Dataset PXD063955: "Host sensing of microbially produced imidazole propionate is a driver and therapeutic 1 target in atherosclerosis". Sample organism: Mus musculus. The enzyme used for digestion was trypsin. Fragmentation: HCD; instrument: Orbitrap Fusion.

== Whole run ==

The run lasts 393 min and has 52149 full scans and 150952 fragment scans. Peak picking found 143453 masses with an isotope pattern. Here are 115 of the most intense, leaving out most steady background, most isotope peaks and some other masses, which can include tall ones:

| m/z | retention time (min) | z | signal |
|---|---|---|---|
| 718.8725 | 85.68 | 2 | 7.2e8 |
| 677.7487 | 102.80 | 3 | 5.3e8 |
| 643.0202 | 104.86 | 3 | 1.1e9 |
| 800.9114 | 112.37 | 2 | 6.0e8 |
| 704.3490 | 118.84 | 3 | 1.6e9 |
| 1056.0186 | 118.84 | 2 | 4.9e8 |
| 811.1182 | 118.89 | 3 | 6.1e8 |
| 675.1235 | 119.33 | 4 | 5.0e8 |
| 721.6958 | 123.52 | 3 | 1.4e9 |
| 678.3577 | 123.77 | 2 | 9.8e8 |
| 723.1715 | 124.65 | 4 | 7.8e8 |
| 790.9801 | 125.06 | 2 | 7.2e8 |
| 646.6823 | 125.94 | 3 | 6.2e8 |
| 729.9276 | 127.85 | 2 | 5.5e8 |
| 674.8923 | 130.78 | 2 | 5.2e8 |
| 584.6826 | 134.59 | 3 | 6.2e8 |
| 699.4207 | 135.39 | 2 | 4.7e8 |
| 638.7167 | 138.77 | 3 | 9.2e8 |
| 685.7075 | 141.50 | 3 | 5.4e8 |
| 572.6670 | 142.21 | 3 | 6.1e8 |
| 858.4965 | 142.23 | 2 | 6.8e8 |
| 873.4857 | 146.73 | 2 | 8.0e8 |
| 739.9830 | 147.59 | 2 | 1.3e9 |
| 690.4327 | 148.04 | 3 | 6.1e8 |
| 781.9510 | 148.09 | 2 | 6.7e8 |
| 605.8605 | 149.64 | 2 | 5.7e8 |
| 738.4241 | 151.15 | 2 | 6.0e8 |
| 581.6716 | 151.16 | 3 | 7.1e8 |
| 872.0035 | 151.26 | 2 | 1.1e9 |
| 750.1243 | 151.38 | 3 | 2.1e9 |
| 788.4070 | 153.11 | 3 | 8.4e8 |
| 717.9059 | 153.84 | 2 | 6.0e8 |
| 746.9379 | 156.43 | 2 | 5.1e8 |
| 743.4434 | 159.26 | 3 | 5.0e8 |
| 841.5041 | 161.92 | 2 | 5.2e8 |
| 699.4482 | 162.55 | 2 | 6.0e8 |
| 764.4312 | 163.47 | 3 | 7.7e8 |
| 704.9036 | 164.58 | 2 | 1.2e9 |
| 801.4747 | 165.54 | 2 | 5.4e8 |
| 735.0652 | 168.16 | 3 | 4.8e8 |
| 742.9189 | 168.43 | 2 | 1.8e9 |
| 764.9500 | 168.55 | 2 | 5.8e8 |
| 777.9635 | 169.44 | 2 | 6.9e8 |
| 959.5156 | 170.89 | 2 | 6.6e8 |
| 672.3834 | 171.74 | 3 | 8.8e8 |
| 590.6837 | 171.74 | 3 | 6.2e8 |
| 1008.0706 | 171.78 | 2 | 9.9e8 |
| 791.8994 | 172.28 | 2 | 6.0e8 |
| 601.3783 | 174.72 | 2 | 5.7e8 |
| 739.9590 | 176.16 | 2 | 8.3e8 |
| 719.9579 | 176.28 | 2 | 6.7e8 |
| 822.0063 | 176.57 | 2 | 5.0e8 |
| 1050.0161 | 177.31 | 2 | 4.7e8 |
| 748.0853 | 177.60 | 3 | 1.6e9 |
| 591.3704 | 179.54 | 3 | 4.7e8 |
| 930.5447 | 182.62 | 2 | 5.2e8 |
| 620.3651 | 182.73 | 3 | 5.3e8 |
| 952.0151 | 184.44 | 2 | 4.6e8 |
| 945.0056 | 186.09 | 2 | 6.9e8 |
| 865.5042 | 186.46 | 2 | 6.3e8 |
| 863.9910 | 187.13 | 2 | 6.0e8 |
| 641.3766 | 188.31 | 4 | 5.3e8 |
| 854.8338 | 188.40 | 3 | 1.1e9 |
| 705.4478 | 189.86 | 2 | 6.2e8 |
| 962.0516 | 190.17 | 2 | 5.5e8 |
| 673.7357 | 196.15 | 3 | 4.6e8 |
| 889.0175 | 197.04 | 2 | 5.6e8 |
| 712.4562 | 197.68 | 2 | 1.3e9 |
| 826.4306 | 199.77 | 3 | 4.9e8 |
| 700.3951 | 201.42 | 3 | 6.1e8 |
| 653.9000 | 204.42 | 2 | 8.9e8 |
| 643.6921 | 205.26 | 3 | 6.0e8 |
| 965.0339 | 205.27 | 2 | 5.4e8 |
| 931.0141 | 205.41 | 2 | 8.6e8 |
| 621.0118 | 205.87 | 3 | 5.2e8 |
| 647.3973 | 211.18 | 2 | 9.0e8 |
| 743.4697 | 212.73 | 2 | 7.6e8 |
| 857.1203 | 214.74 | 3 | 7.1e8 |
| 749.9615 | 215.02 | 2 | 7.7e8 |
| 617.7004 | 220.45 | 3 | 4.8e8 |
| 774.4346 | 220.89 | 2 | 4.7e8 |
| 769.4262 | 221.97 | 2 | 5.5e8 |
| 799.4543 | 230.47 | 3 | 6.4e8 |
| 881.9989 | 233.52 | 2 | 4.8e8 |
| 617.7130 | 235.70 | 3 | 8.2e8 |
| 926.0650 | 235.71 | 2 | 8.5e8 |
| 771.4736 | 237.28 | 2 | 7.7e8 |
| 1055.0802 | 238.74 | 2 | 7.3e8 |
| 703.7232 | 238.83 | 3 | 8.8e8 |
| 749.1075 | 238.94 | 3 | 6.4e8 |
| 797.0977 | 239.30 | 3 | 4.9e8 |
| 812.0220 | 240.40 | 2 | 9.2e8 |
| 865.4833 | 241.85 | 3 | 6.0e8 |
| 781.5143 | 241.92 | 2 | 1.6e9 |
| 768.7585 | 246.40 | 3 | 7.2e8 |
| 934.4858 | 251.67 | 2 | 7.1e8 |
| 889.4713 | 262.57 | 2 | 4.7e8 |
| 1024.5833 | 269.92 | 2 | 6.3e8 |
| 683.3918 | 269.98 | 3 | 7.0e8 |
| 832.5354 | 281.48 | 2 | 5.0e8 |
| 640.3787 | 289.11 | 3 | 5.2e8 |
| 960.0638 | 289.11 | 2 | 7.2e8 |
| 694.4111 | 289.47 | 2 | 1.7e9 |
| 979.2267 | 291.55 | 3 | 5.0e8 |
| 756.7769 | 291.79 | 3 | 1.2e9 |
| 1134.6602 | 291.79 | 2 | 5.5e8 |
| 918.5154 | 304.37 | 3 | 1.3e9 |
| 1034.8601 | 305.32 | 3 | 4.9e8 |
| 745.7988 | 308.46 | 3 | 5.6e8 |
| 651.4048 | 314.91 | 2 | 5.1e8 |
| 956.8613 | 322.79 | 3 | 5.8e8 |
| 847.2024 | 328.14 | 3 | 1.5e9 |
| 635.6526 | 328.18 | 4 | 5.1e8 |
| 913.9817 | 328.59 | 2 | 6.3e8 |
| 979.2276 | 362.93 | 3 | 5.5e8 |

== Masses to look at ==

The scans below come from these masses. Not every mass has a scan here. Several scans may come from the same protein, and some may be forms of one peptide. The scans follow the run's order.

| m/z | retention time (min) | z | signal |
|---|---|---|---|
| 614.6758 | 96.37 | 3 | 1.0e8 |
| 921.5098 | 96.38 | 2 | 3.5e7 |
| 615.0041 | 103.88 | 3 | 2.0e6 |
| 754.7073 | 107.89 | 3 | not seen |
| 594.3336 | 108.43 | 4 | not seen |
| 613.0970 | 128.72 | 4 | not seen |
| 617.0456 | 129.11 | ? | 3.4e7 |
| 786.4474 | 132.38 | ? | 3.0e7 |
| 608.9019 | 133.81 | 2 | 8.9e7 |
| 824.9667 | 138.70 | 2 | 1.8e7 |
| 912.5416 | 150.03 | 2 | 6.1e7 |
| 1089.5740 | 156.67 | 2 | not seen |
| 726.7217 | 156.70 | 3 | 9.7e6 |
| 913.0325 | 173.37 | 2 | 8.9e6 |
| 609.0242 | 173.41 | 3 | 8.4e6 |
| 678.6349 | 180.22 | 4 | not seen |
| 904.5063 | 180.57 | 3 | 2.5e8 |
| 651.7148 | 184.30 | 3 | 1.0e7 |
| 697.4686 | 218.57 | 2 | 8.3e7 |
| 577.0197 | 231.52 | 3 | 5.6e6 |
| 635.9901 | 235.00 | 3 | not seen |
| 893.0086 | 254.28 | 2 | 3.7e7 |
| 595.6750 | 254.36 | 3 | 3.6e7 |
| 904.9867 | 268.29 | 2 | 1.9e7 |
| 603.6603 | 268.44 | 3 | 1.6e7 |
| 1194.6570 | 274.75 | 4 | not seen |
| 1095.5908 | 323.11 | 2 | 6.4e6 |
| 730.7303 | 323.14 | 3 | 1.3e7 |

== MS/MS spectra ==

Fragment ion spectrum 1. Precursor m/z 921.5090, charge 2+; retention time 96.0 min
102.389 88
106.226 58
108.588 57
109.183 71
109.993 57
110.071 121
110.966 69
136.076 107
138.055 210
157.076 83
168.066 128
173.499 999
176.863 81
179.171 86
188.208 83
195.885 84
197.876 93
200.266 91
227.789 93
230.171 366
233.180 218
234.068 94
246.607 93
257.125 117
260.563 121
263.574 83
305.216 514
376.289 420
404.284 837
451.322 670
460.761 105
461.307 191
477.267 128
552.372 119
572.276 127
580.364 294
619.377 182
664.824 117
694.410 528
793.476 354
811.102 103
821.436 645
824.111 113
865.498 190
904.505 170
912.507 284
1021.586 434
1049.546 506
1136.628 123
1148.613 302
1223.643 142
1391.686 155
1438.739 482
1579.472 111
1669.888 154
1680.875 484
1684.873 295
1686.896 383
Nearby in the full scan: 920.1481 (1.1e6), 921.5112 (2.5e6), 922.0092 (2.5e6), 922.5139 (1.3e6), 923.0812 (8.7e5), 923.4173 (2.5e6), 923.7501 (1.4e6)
Labelled peaks:
451.32 y1 +K(tmtpro)
580.36 y2 +E
694.41 y3 +N
793.48 y4 +V
1021.59 y6 +VE
1136.63 y7 +D
1223.64 y8 +S
1438.74 y11 +GGT
404.28 b1 +(tmtpro)-V
461.31 b2 +G
619.38 b4 +GT
821.44 b6 +SD
1049.55 b8 +VE
1148.61 b9 +V
1391.69 b11 +NE
904.51 y5-H2O
376.29 a1
912.51 precursor-H2O 2+
305.22 whole tag
Sequence: (tmtpro)-VGGTSDVEVNEK(tmtpro), 99%

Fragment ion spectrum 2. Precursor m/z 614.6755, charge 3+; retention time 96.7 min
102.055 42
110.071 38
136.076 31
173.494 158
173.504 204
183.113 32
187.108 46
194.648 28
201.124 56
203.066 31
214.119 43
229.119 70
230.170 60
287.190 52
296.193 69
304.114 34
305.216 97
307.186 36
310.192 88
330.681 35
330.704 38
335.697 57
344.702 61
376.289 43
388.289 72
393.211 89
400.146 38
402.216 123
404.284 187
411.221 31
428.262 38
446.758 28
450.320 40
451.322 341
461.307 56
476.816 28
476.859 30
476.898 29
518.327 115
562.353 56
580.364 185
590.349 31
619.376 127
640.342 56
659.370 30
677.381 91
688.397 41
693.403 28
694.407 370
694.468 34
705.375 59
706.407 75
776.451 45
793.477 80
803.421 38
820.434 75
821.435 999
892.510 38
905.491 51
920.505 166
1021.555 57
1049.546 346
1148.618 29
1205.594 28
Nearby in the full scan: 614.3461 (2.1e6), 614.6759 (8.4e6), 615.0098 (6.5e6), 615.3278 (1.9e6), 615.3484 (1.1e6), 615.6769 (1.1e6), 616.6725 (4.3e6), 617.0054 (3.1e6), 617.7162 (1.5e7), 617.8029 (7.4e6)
The same neutral mass as scan 1, in a different charge state. Shared peaks include scan 1's b4, b6, b8, b9, y1, y2, y3 and y4.
Labelled peaks:
451.32 y1 +K(tmtpro)
580.36 y2 +E
694.41 y3 +N
793.48 y4 +V
404.28 b1 +(tmtpro)-V
461.31 b2 +G
518.33 b3 +G
619.38 b4 +T
706.41 b5 +S
821.44 b6 +D
920.51 b7 +V
1049.55 b8 +E
1148.62 b9 +V
562.35 y2-H2O
677.38 y3-NH3
776.45 y4-NH3
905.49 y5-NH3
688.40 b5-H2O
803.42 b6-H2O
376.29 a1
892.51 a7
1021.56 a8
201.12 internal VE-CO
203.07 internal SD
214.12 internal VN
229.12 internal VE
304.11 internal TSD
102.06 Imm-E
305.22 whole tag
Sequence: (tmtpro)-VGGTSDVEVNEK(tmtpro), 99%

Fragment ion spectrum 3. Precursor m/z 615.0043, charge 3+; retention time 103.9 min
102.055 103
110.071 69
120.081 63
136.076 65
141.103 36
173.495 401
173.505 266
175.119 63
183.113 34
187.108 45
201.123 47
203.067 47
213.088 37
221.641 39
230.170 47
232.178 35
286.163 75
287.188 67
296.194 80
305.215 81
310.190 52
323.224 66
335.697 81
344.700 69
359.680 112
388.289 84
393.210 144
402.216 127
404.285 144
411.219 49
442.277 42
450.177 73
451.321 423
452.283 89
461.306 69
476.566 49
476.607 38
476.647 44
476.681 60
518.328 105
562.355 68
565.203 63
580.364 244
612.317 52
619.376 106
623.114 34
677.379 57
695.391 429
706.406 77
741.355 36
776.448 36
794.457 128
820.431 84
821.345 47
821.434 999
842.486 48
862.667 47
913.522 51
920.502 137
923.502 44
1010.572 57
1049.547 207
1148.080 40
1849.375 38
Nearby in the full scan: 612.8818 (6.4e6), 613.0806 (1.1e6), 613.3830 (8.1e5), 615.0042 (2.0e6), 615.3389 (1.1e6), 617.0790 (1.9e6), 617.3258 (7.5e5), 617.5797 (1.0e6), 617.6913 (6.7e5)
Against scan 2, this peptide measures about 0.99 Da heavier. Shared peaks include scan 2's b3, b4, b5, b6, b7, b8, y1 and y2. Shifted by that mass: scan 2's y3 to 695.39, y4 to 794.46.
Labelled peaks:
451.32 y1 +K(tmtpro)
580.36 y2 +E
695.39 y3 +N(deam)
794.46 y4 +V
923.50 y5 +E
404.29 b1 +(tmtpro)-V
461.31 b2 +G
518.33 b3 +G
619.38 b4 +T
706.41 b5 +S
821.43 b6 +D
920.50 b7 +V
1049.55 b8 +E
562.36 y2-H2O
677.38 y3-H2O
776.45 y4-H2O
203.07 internal SD
102.06 Imm-E
305.22 whole tag
Sequence: (tmtpro)-VGGTSDVEVN(deam)EK(tmtpro), 99%

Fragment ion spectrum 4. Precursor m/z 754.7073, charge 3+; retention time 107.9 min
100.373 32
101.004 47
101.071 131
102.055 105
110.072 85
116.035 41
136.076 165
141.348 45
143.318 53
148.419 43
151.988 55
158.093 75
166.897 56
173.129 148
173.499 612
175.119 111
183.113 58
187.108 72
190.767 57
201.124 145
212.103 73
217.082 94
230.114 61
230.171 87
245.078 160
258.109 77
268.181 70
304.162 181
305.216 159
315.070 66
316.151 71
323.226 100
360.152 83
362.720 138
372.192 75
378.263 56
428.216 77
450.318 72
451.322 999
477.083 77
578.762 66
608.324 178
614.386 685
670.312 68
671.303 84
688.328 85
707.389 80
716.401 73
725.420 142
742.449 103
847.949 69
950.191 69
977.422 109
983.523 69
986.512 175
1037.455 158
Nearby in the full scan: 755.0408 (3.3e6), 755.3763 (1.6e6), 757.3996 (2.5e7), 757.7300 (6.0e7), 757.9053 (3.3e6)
Labelled peaks:
451.32 y1 +K(tmtpro)
614.39 y2 +Y
742.45 y3 +Q
986.51 y5 +DE
360.15 b4
688.33 b8
977.42 b11 +SSD
725.42 y3-NH3
670.31 b8-H2O
671.30 b8-NH3
316.15 internal SLD
372.19 internal GSNI
101.07 Imm-Q
102.06 Imm-E
136.08 Imm-Y
305.22 whole tag
Sequence: TGSNISGASSDVSLDEQYK(tmtpro), 90%

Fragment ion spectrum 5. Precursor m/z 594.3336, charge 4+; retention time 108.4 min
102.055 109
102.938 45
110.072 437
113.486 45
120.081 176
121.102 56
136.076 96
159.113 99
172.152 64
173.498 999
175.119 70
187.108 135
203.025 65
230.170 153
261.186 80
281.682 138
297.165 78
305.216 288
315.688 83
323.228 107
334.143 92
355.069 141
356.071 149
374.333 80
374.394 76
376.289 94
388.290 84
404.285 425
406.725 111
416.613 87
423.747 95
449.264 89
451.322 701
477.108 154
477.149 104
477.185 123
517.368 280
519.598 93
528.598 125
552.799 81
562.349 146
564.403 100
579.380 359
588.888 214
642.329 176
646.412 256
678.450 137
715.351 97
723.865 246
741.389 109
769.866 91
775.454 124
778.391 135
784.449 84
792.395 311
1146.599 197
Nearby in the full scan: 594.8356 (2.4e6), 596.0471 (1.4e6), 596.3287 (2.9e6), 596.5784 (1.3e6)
Labelled peaks:
451.32 y1 +K(tmtpro)
579.38 y2 +Q
678.45 y3 +V
404.29 b1 +(tmtpro)-V
517.37 b2 +L
646.41 b3 +E
775.45 b4 +E
1146.60 b7 +NQE
642.33 b8 2+ +H
723.87 b9 2+ +Y
792.40 b10 2+ +H
528.60 b10 3+
562.35 y2-NH3
281.68 y2-NH3 2+
715.35 b9-NH3 2+
376.29 a1
102.06 Imm-E
110.07 Imm-H
136.08 Imm-Y
305.22 whole tag
Sequence: (tmtpro)-VLEENQEHYHIVQK(tmtpro), 99%

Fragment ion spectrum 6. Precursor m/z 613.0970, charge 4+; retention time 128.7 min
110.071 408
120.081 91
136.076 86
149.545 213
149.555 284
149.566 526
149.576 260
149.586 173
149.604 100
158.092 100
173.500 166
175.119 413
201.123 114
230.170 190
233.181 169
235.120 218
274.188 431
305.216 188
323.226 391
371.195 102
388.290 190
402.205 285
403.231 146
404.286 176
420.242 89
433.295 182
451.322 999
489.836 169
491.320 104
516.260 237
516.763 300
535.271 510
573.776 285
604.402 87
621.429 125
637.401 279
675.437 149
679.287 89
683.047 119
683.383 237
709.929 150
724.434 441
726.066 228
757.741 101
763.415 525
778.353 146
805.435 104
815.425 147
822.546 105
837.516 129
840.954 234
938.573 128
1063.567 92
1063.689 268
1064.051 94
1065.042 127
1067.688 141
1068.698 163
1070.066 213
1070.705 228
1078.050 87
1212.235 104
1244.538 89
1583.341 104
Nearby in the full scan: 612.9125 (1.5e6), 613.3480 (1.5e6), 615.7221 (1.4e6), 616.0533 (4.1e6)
Labelled peaks:
175.12 y1 +R
274.19 y2 +V
403.23 y3 +E
402.21 y6 2+ +RED
516.26 y8 2+ +LD
573.78 y9 2+ +D
433.30 b2 2+ +(tmtpro)-QK(tmtpro)
489.84 b3 2+ +L
709.93 b7 2+
683.05 b12 3+
726.07 b13 3+ +E
158.09 y1-NH3
1244.54 y10-NH3
305.22 whole tag
516.76 y8 2+ iso1
683.38 b12 3+ iso1
Sequence: (tmtpro)-QK(tmtpro)LPLDDLDREDEVR, 99%

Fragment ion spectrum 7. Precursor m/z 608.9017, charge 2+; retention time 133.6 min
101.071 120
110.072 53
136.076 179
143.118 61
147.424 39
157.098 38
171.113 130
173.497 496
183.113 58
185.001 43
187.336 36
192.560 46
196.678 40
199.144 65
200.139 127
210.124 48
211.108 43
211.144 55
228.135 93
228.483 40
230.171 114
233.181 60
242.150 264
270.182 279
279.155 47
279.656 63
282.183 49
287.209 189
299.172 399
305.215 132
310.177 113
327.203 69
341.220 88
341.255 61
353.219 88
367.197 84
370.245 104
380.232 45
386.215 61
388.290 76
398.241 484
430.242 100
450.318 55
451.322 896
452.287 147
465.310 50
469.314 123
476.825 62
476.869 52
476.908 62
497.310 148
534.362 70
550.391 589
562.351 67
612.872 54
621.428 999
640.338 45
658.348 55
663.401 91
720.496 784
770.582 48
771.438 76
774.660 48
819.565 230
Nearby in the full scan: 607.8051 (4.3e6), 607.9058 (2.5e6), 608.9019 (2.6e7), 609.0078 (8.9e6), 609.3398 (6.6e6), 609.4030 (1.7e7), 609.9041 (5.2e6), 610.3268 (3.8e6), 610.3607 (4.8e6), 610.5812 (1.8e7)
Labelled peaks:
451.32 y1 +K(tmtpro)
550.39 y2 +V
621.43 y3 +A
720.50 y4 +V
819.57 y5 +V
157.10 b2 +VG
270.18 b3 +L
398.24 b4 +Q
497.31 b5 +V
380.23 b4-H2O
370.25 a4
469.31 a5
143.12 internal GL-CO
171.11 internal GL
199.14 internal VV
200.14 internal QV-CO
228.14 internal QV
242.15 internal LQ
299.17 internal GLQ
327.20 internal QVV
341.22 internal LQV
101.07 Imm-Q
305.22 whole tag
Sequence: VGLQVVAVK(tmtpro), 99%

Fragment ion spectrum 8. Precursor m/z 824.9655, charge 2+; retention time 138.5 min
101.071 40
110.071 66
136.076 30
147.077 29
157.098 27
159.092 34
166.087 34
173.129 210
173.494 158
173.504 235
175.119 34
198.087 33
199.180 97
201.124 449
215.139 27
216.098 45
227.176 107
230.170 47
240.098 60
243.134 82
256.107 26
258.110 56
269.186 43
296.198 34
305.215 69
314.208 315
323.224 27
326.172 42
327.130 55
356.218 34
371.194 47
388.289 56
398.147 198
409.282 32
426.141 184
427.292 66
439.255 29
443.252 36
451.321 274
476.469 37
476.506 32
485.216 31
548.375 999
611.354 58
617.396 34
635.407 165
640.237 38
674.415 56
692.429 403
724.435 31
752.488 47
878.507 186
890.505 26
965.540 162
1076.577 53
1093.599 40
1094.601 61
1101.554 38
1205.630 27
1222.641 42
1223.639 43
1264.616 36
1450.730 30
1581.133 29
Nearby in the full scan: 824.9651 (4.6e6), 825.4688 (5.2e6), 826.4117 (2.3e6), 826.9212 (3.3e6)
Labelled peaks:
451.32 y1 +K(tmtpro)
548.38 y2 +P
635.41 y3 +S
692.43 y4 +G
878.51 y5 +W
965.54 y6 +S
1093.60 y7 +Q
1222.64 y8 +E
201.12 b2 +TV
314.21 b3 +I
427.29 b4 +I
1101.55 b10
617.40 y3-H2O
674.42 y4-H2O
1076.58 y7-NH3
296.20 b3-H2O
409.28 b4-H2O
173.13 a2
198.09 internal QS-H2O
199.18 internal II-CO
215.14 internal IE-CO
216.10 internal QS
227.18 internal II
240.10 internal EQ-H2O
243.13 internal IE
258.11 internal EQ
356.22 internal IIE
371.19 internal IEQ
101.07 Imm-Q
159.09 Imm-W
305.22 whole tag
1223.64 y8 iso1
Sequence: TVIIEQSWGSPK(tmtpro), 99%

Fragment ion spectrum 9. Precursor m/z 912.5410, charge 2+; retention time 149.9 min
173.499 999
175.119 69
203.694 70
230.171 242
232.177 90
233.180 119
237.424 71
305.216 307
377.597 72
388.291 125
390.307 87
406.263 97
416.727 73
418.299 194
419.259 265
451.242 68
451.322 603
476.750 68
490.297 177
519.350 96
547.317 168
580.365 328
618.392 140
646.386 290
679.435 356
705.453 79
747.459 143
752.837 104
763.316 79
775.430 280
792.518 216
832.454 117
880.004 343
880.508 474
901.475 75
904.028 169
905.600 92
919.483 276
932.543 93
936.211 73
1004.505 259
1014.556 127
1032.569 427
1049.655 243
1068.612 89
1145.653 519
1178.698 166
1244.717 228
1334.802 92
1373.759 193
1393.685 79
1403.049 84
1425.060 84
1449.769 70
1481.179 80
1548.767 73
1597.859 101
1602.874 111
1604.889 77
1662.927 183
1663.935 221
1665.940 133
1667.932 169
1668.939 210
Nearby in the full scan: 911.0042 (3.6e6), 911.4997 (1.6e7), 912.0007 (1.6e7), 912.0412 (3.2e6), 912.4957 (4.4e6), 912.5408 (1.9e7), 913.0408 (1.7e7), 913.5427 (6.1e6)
Labelled peaks:
451.32 y1 +K(tmtpro)
580.37 y2 +E
679.44 y3 +V
792.52 y4 +I
905.60 y5 +L
1049.66 y7 +GS
1178.70 y8 +E
1334.80 y10 +GV
419.26 b1 +(tmtpro)-N
490.30 b2 +A
547.32 b3 +G
646.39 b4 +V
775.43 b5 +E
832.45 b6 +G
919.48 b7 +S
1032.57 b8 +L
1145.65 b9 +I
1244.72 b10 +V
1373.76 b11 +E
901.48 b7-H2O
1014.56 b8-H2O
618.39 a4
904.03 precursor-NH3 2+
305.22 whole tag
Sequence: (tmtpro)-NAGVEGSLIVEK(tmtpro), 99%

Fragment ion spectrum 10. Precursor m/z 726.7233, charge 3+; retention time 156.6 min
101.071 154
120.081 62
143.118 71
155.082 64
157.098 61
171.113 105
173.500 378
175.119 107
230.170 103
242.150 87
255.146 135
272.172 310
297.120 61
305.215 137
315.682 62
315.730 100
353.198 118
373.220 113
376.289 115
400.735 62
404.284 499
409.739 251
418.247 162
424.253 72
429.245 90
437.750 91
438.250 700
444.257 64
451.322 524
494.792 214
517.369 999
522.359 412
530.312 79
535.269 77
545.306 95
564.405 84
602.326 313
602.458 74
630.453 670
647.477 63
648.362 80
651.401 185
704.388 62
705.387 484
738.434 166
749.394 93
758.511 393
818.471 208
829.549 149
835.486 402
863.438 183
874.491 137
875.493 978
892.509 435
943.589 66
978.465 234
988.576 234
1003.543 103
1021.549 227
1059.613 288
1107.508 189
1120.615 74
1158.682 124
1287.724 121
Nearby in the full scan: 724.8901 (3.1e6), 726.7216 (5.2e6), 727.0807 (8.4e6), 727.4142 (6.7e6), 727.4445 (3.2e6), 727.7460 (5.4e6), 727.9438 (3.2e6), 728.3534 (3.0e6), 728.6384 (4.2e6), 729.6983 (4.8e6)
Labelled peaks:
175.12 y1 +R
272.17 y2 +P
373.22 y3 +T
444.26 y4 +A
545.31 y5 +T
602.33 y6 +G
749.39 y7 +F
863.44 y8 +N
978.47 y9 +D
1107.51 y10 +E
404.28 b1 +(tmtpro)-V
517.37 b2 +L
630.45 b3 +I
758.51 b4 +Q
829.55 b5 +A
943.59 b6 +N
255.15 y2-NH3
376.29 a1
602.46 a3
101.07 Imm-Q
120.08 Imm-F
305.22 whole tag
Sequence: (tmtpro)-VLIQANQEDNFGTATPR, 99%
Another precursor seems to contribute: (tmtpro)-GAGTGGLGLAVEGPSEAK(tmtpro) (3+, m/z 727.08): y1 451.32, y2 522.36, b5 648.36, y3 651.40, b6 705.39, y4 738.43, b7 818.47, y5 835.49, b8 875.49, y6 892.51, b9 988.58, y7 1021.55, b10 1059.61, y8 1120.62, b11 1158.68, b12 1287.72

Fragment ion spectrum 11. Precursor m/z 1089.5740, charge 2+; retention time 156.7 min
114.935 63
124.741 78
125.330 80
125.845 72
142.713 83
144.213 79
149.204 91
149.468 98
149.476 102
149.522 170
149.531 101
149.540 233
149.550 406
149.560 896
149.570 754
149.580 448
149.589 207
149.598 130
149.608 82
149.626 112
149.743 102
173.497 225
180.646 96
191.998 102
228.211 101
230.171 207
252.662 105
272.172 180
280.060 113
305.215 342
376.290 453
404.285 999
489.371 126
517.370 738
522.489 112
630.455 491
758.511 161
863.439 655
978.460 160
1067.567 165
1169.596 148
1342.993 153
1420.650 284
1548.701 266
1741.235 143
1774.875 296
The same neutral mass as scan 10, in a different charge state and at about the same time. The peaks in common include that scan's b1, b2, b3, b4, y2, y8 and y9.
Labelled peaks:
272.17 y2 +PR
863.44 y8
978.46 y9 +D
1420.65 y13
1548.70 y14 +Q
1774.88 y16 +LI
404.29 b1 +(tmtpro)-V
517.37 b2 +L
630.46 b3 +I
758.51 b4 +Q
376.29 a1
489.37 a2
305.22 whole tag
Sequence: (tmtpro)-VLIQANQEDNFGTATPR, 90%

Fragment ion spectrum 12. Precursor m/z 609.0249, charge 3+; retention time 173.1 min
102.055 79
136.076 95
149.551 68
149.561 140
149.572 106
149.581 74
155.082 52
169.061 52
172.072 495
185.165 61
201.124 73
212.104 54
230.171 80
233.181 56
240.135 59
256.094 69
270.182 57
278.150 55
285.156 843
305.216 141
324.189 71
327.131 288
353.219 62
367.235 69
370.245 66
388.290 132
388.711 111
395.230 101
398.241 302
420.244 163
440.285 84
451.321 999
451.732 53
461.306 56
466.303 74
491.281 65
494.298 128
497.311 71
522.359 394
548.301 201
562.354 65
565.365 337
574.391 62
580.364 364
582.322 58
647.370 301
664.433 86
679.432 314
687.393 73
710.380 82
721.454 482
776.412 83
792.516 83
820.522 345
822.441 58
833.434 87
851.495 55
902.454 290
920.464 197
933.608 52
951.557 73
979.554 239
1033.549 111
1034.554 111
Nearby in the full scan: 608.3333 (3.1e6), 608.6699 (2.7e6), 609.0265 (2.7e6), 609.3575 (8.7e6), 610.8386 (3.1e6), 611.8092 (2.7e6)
Against scan 9, the neutral mass is about 0.99 Da heavier. The peaks in common include that scan's y1, y2, y3 and y4. Moved by the same mass: that scan's b1 to 420.24, b2 to 491.28, b3 to 548.30, b4 to 647.37, b5 to 776.41.
Labelled peaks:
451.32 y1 +K(tmtpro)
580.36 y2 +E
679.43 y3 +V
792.52 y4 +I
420.24 b1 +(tmtpro)-N(deam)
491.28 b2 +A
548.30 b3 +G
647.37 b4 +V
776.41 b5 +E
833.43 b6 +G
920.46 b7 +S
1033.55 b8 +L
562.35 y2-H2O
902.45 b7-H2O
102.06 Imm-E
305.22 whole tag
1034.55 b8 iso1
Sequence: (tmtpro)-N(deam)AGVEGSLIVEK(tmtpro), 99%

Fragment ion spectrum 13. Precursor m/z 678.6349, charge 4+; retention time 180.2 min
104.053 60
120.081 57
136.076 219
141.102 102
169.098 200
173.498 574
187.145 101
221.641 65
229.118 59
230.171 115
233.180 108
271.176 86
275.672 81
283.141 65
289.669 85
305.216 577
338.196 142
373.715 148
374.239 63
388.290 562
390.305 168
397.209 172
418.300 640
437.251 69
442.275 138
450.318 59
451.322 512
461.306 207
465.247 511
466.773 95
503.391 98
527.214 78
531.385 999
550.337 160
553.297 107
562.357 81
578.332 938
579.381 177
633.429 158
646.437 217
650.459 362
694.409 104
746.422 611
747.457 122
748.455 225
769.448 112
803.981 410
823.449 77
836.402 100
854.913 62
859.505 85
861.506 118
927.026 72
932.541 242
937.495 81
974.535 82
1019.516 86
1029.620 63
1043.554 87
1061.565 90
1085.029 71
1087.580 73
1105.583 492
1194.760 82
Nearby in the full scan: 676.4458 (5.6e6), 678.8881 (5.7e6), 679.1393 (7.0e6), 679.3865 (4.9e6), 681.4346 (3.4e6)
Labelled peaks:
451.32 y1 +K(tmtpro)
579.38 y2 +Q
694.41 y3 +D
823.45 y4 +E
937.50 y5 +N
1105.58 y7 +PA
553.30 y7 2+
769.45 y8 2+ +K(tmtpro)
927.03 y11 2+ +DSL
465.25 b1 +(tmtpro)-C(cam)
578.33 b2 +I
746.42 b4 +PA
859.51 b5 +L
974.54 b6 +D
1061.57 b7 +S
803.98 b9 2+ +LK(tmtpro)
562.36 y2-NH3
1087.58 y7-H2O
1043.55 b7-H2O
437.25 a1
550.34 a2
283.14 internal PAN
397.21 internal PALD
527.21 internal PANED
633.43 internal SLK(tmtpro)
748.46 internal DSLK(tmtpro)
305.22 whole tag
Sequence: (tmtpro)-C(cam)IPALDSLK(tmtpro)PANEDQK(tmtpro), 99%

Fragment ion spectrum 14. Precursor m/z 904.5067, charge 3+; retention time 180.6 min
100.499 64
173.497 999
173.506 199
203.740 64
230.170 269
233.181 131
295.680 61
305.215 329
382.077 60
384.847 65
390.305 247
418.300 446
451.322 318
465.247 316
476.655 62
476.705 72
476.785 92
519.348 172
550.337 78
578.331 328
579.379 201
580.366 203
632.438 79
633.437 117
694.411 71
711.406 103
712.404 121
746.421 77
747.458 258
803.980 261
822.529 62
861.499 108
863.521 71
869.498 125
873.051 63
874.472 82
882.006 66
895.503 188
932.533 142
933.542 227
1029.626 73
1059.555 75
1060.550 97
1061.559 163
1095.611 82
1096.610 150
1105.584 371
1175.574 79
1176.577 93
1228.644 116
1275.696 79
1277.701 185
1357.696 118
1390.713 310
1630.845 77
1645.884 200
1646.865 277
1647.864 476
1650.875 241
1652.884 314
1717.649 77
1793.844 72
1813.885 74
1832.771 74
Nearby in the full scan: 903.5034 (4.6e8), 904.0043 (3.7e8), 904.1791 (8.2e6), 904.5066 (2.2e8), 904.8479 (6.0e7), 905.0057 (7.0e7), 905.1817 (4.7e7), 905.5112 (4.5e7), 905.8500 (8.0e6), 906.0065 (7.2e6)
The same neutral mass as scan 13, at another charge and at about the same time. The peaks in common include scan 13's b2, b4, b7, b9 2+, y1, y2, y3 and y7.
Labelled peaks:
451.32 y1 +K(tmtpro)
579.38 y2 +Q
694.41 y3 +D
1105.58 y7
869.50 y10 2+ +SLK(tmtpro)
465.25 b1 +(tmtpro)-C(cam)
578.33 b2 +I
746.42 b4 +PA
1061.56 b7 +LDS
803.98 b9 2+ +LK(tmtpro)
550.34 a2
305.22 whole tag
Sequence: (tmtpro)-C(cam)IPALDSLK(tmtpro)PANEDQK(tmtpro), 90%

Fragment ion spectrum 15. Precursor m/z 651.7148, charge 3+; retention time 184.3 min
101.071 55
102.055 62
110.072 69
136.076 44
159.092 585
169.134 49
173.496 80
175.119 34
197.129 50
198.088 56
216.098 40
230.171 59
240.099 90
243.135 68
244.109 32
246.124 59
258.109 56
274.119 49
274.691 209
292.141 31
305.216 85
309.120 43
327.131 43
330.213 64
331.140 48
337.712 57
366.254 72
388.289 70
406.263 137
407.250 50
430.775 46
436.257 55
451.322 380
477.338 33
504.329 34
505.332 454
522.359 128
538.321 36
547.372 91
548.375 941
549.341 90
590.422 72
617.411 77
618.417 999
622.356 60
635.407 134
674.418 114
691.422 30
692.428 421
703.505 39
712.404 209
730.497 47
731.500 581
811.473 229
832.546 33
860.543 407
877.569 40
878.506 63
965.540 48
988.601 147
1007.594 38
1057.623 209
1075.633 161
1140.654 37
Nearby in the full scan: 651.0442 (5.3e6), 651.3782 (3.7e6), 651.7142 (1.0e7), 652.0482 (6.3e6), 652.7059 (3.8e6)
Against scan 8, this peptide measures about 304.21 Da heavier. Shared peaks include that scan's y1, y2, y3, y4, y5 and y6. Moved by the same mass: scan 8's b2 to 505.33, b3 to 618.42, b4 to 731.50.
Labelled peaks:
451.32 y1 +K(tmtpro)
548.38 y2 +P
274.69 y2 2+
635.41 y3 +S
692.43 y4 +G
878.51 y5 +W
965.54 y6 +S
406.26 b1 +(tmtpro)-T
505.33 b2 +V
618.42 b3 +I
731.50 b4 +I
860.54 b5 +E
988.60 b6 +Q
1075.63 b7 +S
674.42 y4-H2O
337.71 y4-H2O 2+
1057.62 b7-H2O
477.34 a2
590.42 a3
703.51 a4
832.55 a5
198.09 internal QS-H2O
216.10 internal QS
240.10 internal EQ-H2O
243.14 internal IE
244.11 internal WG
246.12 internal SW-CO
258.11 internal EQ
274.12 internal SW
331.14 internal SWG
101.07 Imm-Q
102.06 Imm-E
159.09 Imm-W
305.22 whole tag
Sequence: (tmtpro)-TVIIEQSWGSPK(tmtpro), 99%

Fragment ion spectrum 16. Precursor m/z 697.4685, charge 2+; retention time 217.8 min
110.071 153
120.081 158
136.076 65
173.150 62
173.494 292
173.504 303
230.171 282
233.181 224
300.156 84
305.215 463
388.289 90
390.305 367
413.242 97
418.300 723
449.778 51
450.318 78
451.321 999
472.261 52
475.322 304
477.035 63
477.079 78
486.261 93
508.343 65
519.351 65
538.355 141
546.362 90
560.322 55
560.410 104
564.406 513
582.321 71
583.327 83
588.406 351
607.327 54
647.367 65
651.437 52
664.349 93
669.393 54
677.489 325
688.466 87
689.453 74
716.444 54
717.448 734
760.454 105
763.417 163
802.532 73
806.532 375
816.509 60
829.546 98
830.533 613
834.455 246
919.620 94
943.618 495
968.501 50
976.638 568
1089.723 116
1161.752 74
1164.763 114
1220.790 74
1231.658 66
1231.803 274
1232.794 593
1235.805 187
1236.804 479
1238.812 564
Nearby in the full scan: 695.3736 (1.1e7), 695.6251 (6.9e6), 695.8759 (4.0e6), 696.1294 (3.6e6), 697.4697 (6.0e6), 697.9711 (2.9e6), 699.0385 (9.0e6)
Labelled peaks:
451.32 y1 +K(tmtpro)
564.41 y2 +I
677.49 y3 +I
806.53 y4 +E
919.62 y5 +I
976.64 y6 +G
418.30 b1 +(tmtpro)-I
475.32 b2 +G
588.41 b3 +I
717.45 b4 +E
830.53 b5 +I
943.62 b6 +I
390.31 a1
560.41 a3
689.45 a4
688.47 precursor-H2O 2+
300.16 internal GIE
413.24 internal GIEI
305.22 whole tag
Sequence: (tmtpro)-IGIEIIK(tmtpro), 99%

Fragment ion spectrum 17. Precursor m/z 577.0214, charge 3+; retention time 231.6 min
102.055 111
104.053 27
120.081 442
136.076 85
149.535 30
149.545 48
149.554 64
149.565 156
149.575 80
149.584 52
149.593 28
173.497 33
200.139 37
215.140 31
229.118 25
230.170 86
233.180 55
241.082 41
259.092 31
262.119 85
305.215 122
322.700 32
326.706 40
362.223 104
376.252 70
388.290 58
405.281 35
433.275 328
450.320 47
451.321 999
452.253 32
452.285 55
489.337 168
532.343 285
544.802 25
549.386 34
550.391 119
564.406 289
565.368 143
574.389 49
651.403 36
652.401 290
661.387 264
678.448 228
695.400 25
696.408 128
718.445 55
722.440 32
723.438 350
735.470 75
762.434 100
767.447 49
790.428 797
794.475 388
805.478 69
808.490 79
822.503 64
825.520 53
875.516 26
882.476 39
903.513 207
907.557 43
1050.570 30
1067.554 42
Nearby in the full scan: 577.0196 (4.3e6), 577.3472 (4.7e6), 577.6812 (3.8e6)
Labelled peaks:
451.32 y1 +K(tmtpro)
564.41 y2 +L
678.45 y3 +N
735.47 y4 +G
822.50 y5 +S
376.25 b1 +(tmtpro)-A
489.34 b2 +I
652.40 b3 +Y
723.44 b4 +A
794.48 b5 +A
907.56 b6 +L
718.45 y4-NH3
805.48 y5-NH3
136.08 Imm-Y
305.22 whole tag
Sequence: (tmtpro)-AIYAALSGNLK(tmtpro), 99%
Another precursor seems to contribute: (tmtpro)-QVEEIFNLK(tmtpro) (3+, m/z 576.68): b2 532.34, b3 661.39, b4 790.43, y4 825.52, b5 903.51

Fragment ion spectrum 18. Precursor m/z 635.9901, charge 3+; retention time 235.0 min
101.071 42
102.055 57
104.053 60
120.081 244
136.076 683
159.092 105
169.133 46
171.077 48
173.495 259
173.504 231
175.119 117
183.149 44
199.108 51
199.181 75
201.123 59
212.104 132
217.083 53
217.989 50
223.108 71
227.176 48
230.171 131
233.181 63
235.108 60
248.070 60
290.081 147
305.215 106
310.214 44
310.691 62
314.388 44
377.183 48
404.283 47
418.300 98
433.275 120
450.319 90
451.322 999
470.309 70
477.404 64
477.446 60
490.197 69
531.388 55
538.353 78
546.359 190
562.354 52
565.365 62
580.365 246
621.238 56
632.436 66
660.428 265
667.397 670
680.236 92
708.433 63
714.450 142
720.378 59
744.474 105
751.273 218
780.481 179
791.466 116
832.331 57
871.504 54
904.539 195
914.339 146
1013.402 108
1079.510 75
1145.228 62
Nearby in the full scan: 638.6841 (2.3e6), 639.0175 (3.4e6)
Labelled peaks:
451.32 y1 +K(tmtpro)
580.37 y2 +E
667.40 y3 +S
780.48 y4 +L
290.08 b2 +C(cam)E
680.24 b5 +FQD
751.27 b6 +A
914.34 b7 +Y
1013.40 b8 +V
562.35 y2-H2O
199.18 internal LL-CO
201.12 internal LS
217.08 internal SE
227.18 internal LL
235.11 internal AY
101.07 Imm-Q
102.06 Imm-E
120.08 Imm-F
136.08 Imm-Y
305.22 whole tag
Sequence: C(cam)EFQDAYVLLSEK(tmtpro), 99%

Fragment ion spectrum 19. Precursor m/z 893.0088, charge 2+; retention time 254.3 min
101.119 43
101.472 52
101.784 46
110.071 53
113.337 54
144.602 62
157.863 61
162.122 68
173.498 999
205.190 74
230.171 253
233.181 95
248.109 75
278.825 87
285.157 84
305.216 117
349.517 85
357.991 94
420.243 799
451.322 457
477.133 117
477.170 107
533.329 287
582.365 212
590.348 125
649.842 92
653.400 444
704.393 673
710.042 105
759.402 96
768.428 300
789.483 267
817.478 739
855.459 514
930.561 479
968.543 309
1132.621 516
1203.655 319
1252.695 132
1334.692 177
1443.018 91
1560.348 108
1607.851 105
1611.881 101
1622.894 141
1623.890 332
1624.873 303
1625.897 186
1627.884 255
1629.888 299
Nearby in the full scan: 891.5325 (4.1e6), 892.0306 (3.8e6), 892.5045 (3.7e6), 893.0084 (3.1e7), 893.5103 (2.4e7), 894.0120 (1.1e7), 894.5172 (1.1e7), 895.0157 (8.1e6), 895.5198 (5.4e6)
Labelled peaks:
451.32 y1 +K(tmtpro)
582.37 y2 +M
653.40 y3 +A
768.43 y4 +D
855.46 y5 +S
968.54 y6 +I
1252.70 y9 +GNI
420.24 b1 +(tmtpro)-D
533.33 b2 +I
590.35 b3 +G
704.39 b4 +N
817.48 b5 +I
930.56 b6 +I
1132.62 b8 +SD
1203.66 b9 +A
1334.69 b10 +M
789.48 a5
285.16 internal IGN
305.22 whole tag
Sequence: (tmtpro)-DIGNIISDAMK(tmtpro), 99%

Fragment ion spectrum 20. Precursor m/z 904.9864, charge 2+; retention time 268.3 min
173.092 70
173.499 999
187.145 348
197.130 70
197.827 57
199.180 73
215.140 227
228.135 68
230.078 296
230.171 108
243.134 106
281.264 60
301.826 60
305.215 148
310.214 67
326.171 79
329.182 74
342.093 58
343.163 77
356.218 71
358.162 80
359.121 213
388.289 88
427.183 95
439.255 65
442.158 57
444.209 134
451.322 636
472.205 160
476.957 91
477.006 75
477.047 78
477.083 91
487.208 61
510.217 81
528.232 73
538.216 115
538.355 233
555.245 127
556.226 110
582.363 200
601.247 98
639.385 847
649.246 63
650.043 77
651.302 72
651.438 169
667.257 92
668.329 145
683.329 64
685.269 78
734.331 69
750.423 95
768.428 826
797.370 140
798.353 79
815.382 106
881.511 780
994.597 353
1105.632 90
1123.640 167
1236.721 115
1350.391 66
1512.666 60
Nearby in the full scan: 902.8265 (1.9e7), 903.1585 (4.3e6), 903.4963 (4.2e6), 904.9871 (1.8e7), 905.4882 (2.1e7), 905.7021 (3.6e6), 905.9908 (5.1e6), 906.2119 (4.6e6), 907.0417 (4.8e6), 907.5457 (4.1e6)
Labelled peaks:
451.32 y1 +K(tmtpro)
582.36 y2 +M
639.39 y3 +G
768.43 y4 +E
881.51 y5 +I
994.60 y6 +I
1123.64 y7 +E
1236.72 y8 +L
215.14 b2 +TL
329.18 b3 +N
444.21 b4 +D
815.38 b7 +ELE
750.42 y4-H2O
1105.63 y7-H2O
197.13 b2-H2O
427.18 b4-NH3
555.25 b5-H2O
556.23 b5-NH3
668.33 b6-H2O
797.37 b7-H2O
798.35 b7-NH3
187.15 a2
228.14 internal LN
230.08 internal ND
243.13 internal EL
343.16 internal LND
356.22 internal LEI
358.16 internal DEL
359.12 internal NDE
472.21 internal LNDE
487.21 internal DELE
305.22 whole tag
Sequence: TLNDELEIIEGMK(tmtpro), 99%

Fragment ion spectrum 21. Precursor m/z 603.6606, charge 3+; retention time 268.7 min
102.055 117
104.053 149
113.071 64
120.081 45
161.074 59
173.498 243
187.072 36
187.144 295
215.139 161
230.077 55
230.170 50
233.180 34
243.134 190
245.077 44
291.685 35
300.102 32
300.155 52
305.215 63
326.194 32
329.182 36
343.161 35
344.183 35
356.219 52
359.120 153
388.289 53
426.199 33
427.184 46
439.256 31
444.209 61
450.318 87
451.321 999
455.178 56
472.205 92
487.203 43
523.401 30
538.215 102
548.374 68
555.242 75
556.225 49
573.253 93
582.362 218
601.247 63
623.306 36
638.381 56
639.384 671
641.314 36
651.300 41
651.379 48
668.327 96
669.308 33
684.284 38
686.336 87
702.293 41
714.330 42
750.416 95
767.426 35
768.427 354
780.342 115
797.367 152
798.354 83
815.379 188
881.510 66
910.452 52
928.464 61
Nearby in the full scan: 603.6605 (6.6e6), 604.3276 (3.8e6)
The same neutral mass as scan 20, at another charge and at about the same time. Recurring here: scan 20's b3, b4, b7, y1, y2, y3, y4 and y5.
Labelled peaks:
451.32 y1 +K(tmtpro)
582.36 y2 +M
291.69 y2 2+
639.38 y3 +G
768.43 y4 +E
881.51 y5 +I
215.14 b2 +TL
329.18 b3 +N
444.21 b4 +D
573.25 b5 +E
686.34 b6 +L
815.38 b7 +E
928.46 b8 +I
750.42 y4-H2O
426.20 b4-H2O
427.18 b4-NH3
555.24 b5-H2O
556.23 b5-NH3
668.33 b6-H2O
669.31 b6-NH3
797.37 b7-H2O
798.35 b7-NH3
910.45 b8-H2O
187.14 a2
187.07 internal EG
230.08 internal ND
243.13 internal EL
245.08 internal DE
300.16 internal IEG
343.16 internal LND
356.22 internal LEI
359.12 internal NDE
472.21 internal LNDE
487.20 internal DELE
102.06 Imm-E
104.05 Imm-M
305.22 whole tag
Sequence: TLNDELEIIEGMK(tmtpro), 99%

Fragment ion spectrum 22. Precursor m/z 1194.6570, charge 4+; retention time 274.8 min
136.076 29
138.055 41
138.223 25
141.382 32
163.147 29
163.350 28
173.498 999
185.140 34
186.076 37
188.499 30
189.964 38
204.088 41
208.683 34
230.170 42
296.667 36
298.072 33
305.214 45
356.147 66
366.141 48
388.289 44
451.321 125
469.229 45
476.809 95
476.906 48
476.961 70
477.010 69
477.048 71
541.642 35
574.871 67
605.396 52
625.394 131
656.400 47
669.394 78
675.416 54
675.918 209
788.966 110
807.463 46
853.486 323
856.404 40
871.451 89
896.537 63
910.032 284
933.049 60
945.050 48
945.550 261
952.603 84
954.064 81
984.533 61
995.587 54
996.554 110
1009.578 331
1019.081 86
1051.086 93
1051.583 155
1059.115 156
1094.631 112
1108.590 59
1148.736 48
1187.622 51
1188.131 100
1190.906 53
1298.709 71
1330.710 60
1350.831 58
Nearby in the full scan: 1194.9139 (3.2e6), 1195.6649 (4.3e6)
Labelled peaks:
451.32 y1 +K(tmtpro)
669.39 y3 +AM(ox)
871.45 y5 +SD
984.53 y6 +I
1051.09 y14 2+
1108.59 y15 2+ +N(deam)
1187.62 y17 2+ +SA
952.60 b3 +(tmtpro)-QSK(tmtpro)
476.81 b3 2+
1148.74 b5 +PV
574.87 b5 2+
625.39 b6 2+ +T
1350.83 b7 +T
675.92 b7 2+
788.97 b9 2+ +PE
853.49 b10 2+ +E
910.03 b11 2+ +I
945.55 b12 2+ +A
1009.58 b13 2+ +Q
1059.12 b14 2+ +V
1094.63 b15 2+ +A
605.40 y3-CH4SO
1019.08 y14-CH4SO 2+
356.15 internal PEE
469.23 internal PEEI
305.21 whole tag
1051.58 y14 2+ iso1
1188.13 y17 2+ iso1
Sequence: (tmtpro)-QSK(tmtpro)PVTTPEEIAQVATISAN(deam)GDK(tmtpro)DIGNIISDAM(ox)K(tmtpro), 90% or (tmtpro)-QSK(tmtpro)PVTTPEEIAQVATISANGDK(tmtpro)DIGN(deam)IISDAM(ox)K(tmtpro), 5%
Too few site-determining ions to place the modification firmly.

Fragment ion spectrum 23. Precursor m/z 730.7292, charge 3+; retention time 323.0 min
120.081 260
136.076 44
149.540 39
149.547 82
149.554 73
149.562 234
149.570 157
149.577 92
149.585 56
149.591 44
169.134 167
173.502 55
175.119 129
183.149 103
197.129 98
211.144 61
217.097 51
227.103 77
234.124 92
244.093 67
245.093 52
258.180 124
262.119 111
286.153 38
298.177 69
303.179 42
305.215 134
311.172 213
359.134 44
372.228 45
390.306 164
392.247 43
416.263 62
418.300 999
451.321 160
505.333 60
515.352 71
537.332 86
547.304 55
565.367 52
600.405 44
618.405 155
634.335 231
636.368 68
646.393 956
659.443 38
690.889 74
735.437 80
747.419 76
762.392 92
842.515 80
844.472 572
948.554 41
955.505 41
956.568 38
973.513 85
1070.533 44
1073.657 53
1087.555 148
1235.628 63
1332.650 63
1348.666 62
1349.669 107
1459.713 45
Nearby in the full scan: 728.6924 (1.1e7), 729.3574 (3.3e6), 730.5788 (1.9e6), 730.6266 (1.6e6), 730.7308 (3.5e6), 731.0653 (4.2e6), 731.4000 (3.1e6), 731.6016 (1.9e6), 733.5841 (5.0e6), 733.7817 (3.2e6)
Labelled peaks:
175.12 y1 +R
303.18 y2 +Q
416.26 y3 +L
547.30 y4 +M
634.34 y5 +S
747.42 y6 +L
844.47 y7 +P
973.51 y8 +E
1087.56 y9 +N
1348.67 y11 +NF
418.30 b1 +(tmtpro)-I
515.35 b2 +P
646.39 b3 +M
842.52 b5 +PV
286.15 y2-NH3
955.51 y8-H2O
1070.53 y9-NH3
390.31 a1
169.13 internal PV-CO
183.15 internal PL-CO
197.13 internal PV
211.14 internal PL
227.10 internal EP
234.12 internal NF-CO
244.09 internal NE
262.12 internal NF
298.18 internal PLS
311.17 internal PVN
120.08 Imm-F
305.22 whole tag
Sequence: (tmtpro)-IPMPVNFNEPLSMLQR, 99%

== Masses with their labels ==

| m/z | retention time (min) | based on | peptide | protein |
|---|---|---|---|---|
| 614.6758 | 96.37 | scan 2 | (tmtpro)-VGGTSDVEVNEK(tmtpro) | Hspd1 |
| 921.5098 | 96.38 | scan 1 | (tmtpro)-VGGTSDVEVNEK(tmtpro) | Hspd1 |
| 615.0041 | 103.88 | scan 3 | (tmtpro)-VGGTSDVEVN(deam)EK(tmtpro) | Hspd1 |
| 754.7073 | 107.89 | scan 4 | TGSNISGASSDVSLDEQYK(tmtpro) | Osbp |
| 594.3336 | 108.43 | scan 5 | (tmtpro)-VLEENQEHYHIVQK(tmtpro) | Nup107 |
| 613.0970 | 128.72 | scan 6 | (tmtpro)-QK(tmtpro)LPLDDLDREDEVR | Nup107 |
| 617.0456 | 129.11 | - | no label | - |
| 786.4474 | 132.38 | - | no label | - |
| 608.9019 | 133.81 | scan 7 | VGLQVVAVK(tmtpro) | Hspd1 |
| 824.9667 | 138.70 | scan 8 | TVIIEQSWGSPK(tmtpro) | Hspd1 |
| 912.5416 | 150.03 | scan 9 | (tmtpro)-NAGVEGSLIVEK(tmtpro) | Hspd1 |
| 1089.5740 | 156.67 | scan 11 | (tmtpro)-VLIQANQEDNFGTATPR | Nup107 |
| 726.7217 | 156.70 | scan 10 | (tmtpro)-VLIQANQEDNFGTATPR | Nup107 |
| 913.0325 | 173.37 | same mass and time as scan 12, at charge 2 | (tmtpro)-N(deam)AGVEGSLIVEK(tmtpro) | Hspd1 |
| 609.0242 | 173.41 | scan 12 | (tmtpro)-N(deam)AGVEGSLIVEK(tmtpro) | Hspd1 |
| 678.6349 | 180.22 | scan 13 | (tmtpro)-C(cam)IPALDSLK(tmtpro)PANEDQK(tmtpro) | Hspd1 |
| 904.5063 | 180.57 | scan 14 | (tmtpro)-C(cam)IPALDSLK(tmtpro)PANEDQK(tmtpro) | Hspd1 |
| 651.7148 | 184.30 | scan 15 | (tmtpro)-TVIIEQSWGSPK(tmtpro) | Hspd1 |
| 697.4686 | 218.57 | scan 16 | (tmtpro)-IGIEIIK(tmtpro) | Hspd1 |
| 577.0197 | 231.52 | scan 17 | (tmtpro)-AIYAALSGNLK(tmtpro) | Nup107 |
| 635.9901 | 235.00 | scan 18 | C(cam)EFQDAYVLLSEK(tmtpro) | Hspd1 |
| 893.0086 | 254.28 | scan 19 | (tmtpro)-DIGNIISDAMK(tmtpro) | Hspd1 |
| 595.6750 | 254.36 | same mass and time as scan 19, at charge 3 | (tmtpro)-DIGNIISDAMK(tmtpro) | Hspd1 |
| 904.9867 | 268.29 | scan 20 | TLNDELEIIEGMK(tmtpro) | Hspd1 |
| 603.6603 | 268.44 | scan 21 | TLNDELEIIEGMK(tmtpro) | Hspd1 |
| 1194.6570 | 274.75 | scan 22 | (tmtpro)-QSK(tmtpro)PVTTPEEIAQVATISAN(deam)GDK(tmtpro)DIGNIISDAM(ox)K(tmtpro) (site uncertain) | Hspd1 |
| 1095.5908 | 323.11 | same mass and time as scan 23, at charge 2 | (tmtpro)-IPMPVNFNEPLSMLQR | Osbp (or a close relative) |
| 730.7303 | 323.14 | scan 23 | (tmtpro)-IPMPVNFNEPLSMLQR | Osbp (or a close relative) |

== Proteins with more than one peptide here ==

- Scans 1, 2, 3, 7, 8, 9, 12, 13, 14, 15, 16, 18, 19, 20, 21 and 22: 10 peptides of 60 kDa heat shock protein, mitochondrial (Hspd1, P63038). These scans cover residues 61-72, 158-191, 206-218, 237-249, 293-301, 406-417, 447-469 and 482-493 of its 573 residues.
- Scans 4 and 23: 2 peptides of Oxysterol-binding protein 1 (Osbp, Q3B7Z2). These scans cover residues 375-393 and 432-447 of its 805 residues. 1 of the peptides could also come from a close relative.
- Scans 5, 6, 10, 11 and 17: 4 peptides of Nuclear pore complex protein Nup107 (Nup107, Q8BH74). These scans cover residues 32-48, 332-346, 427-437 and 505-518 of its 926 residues.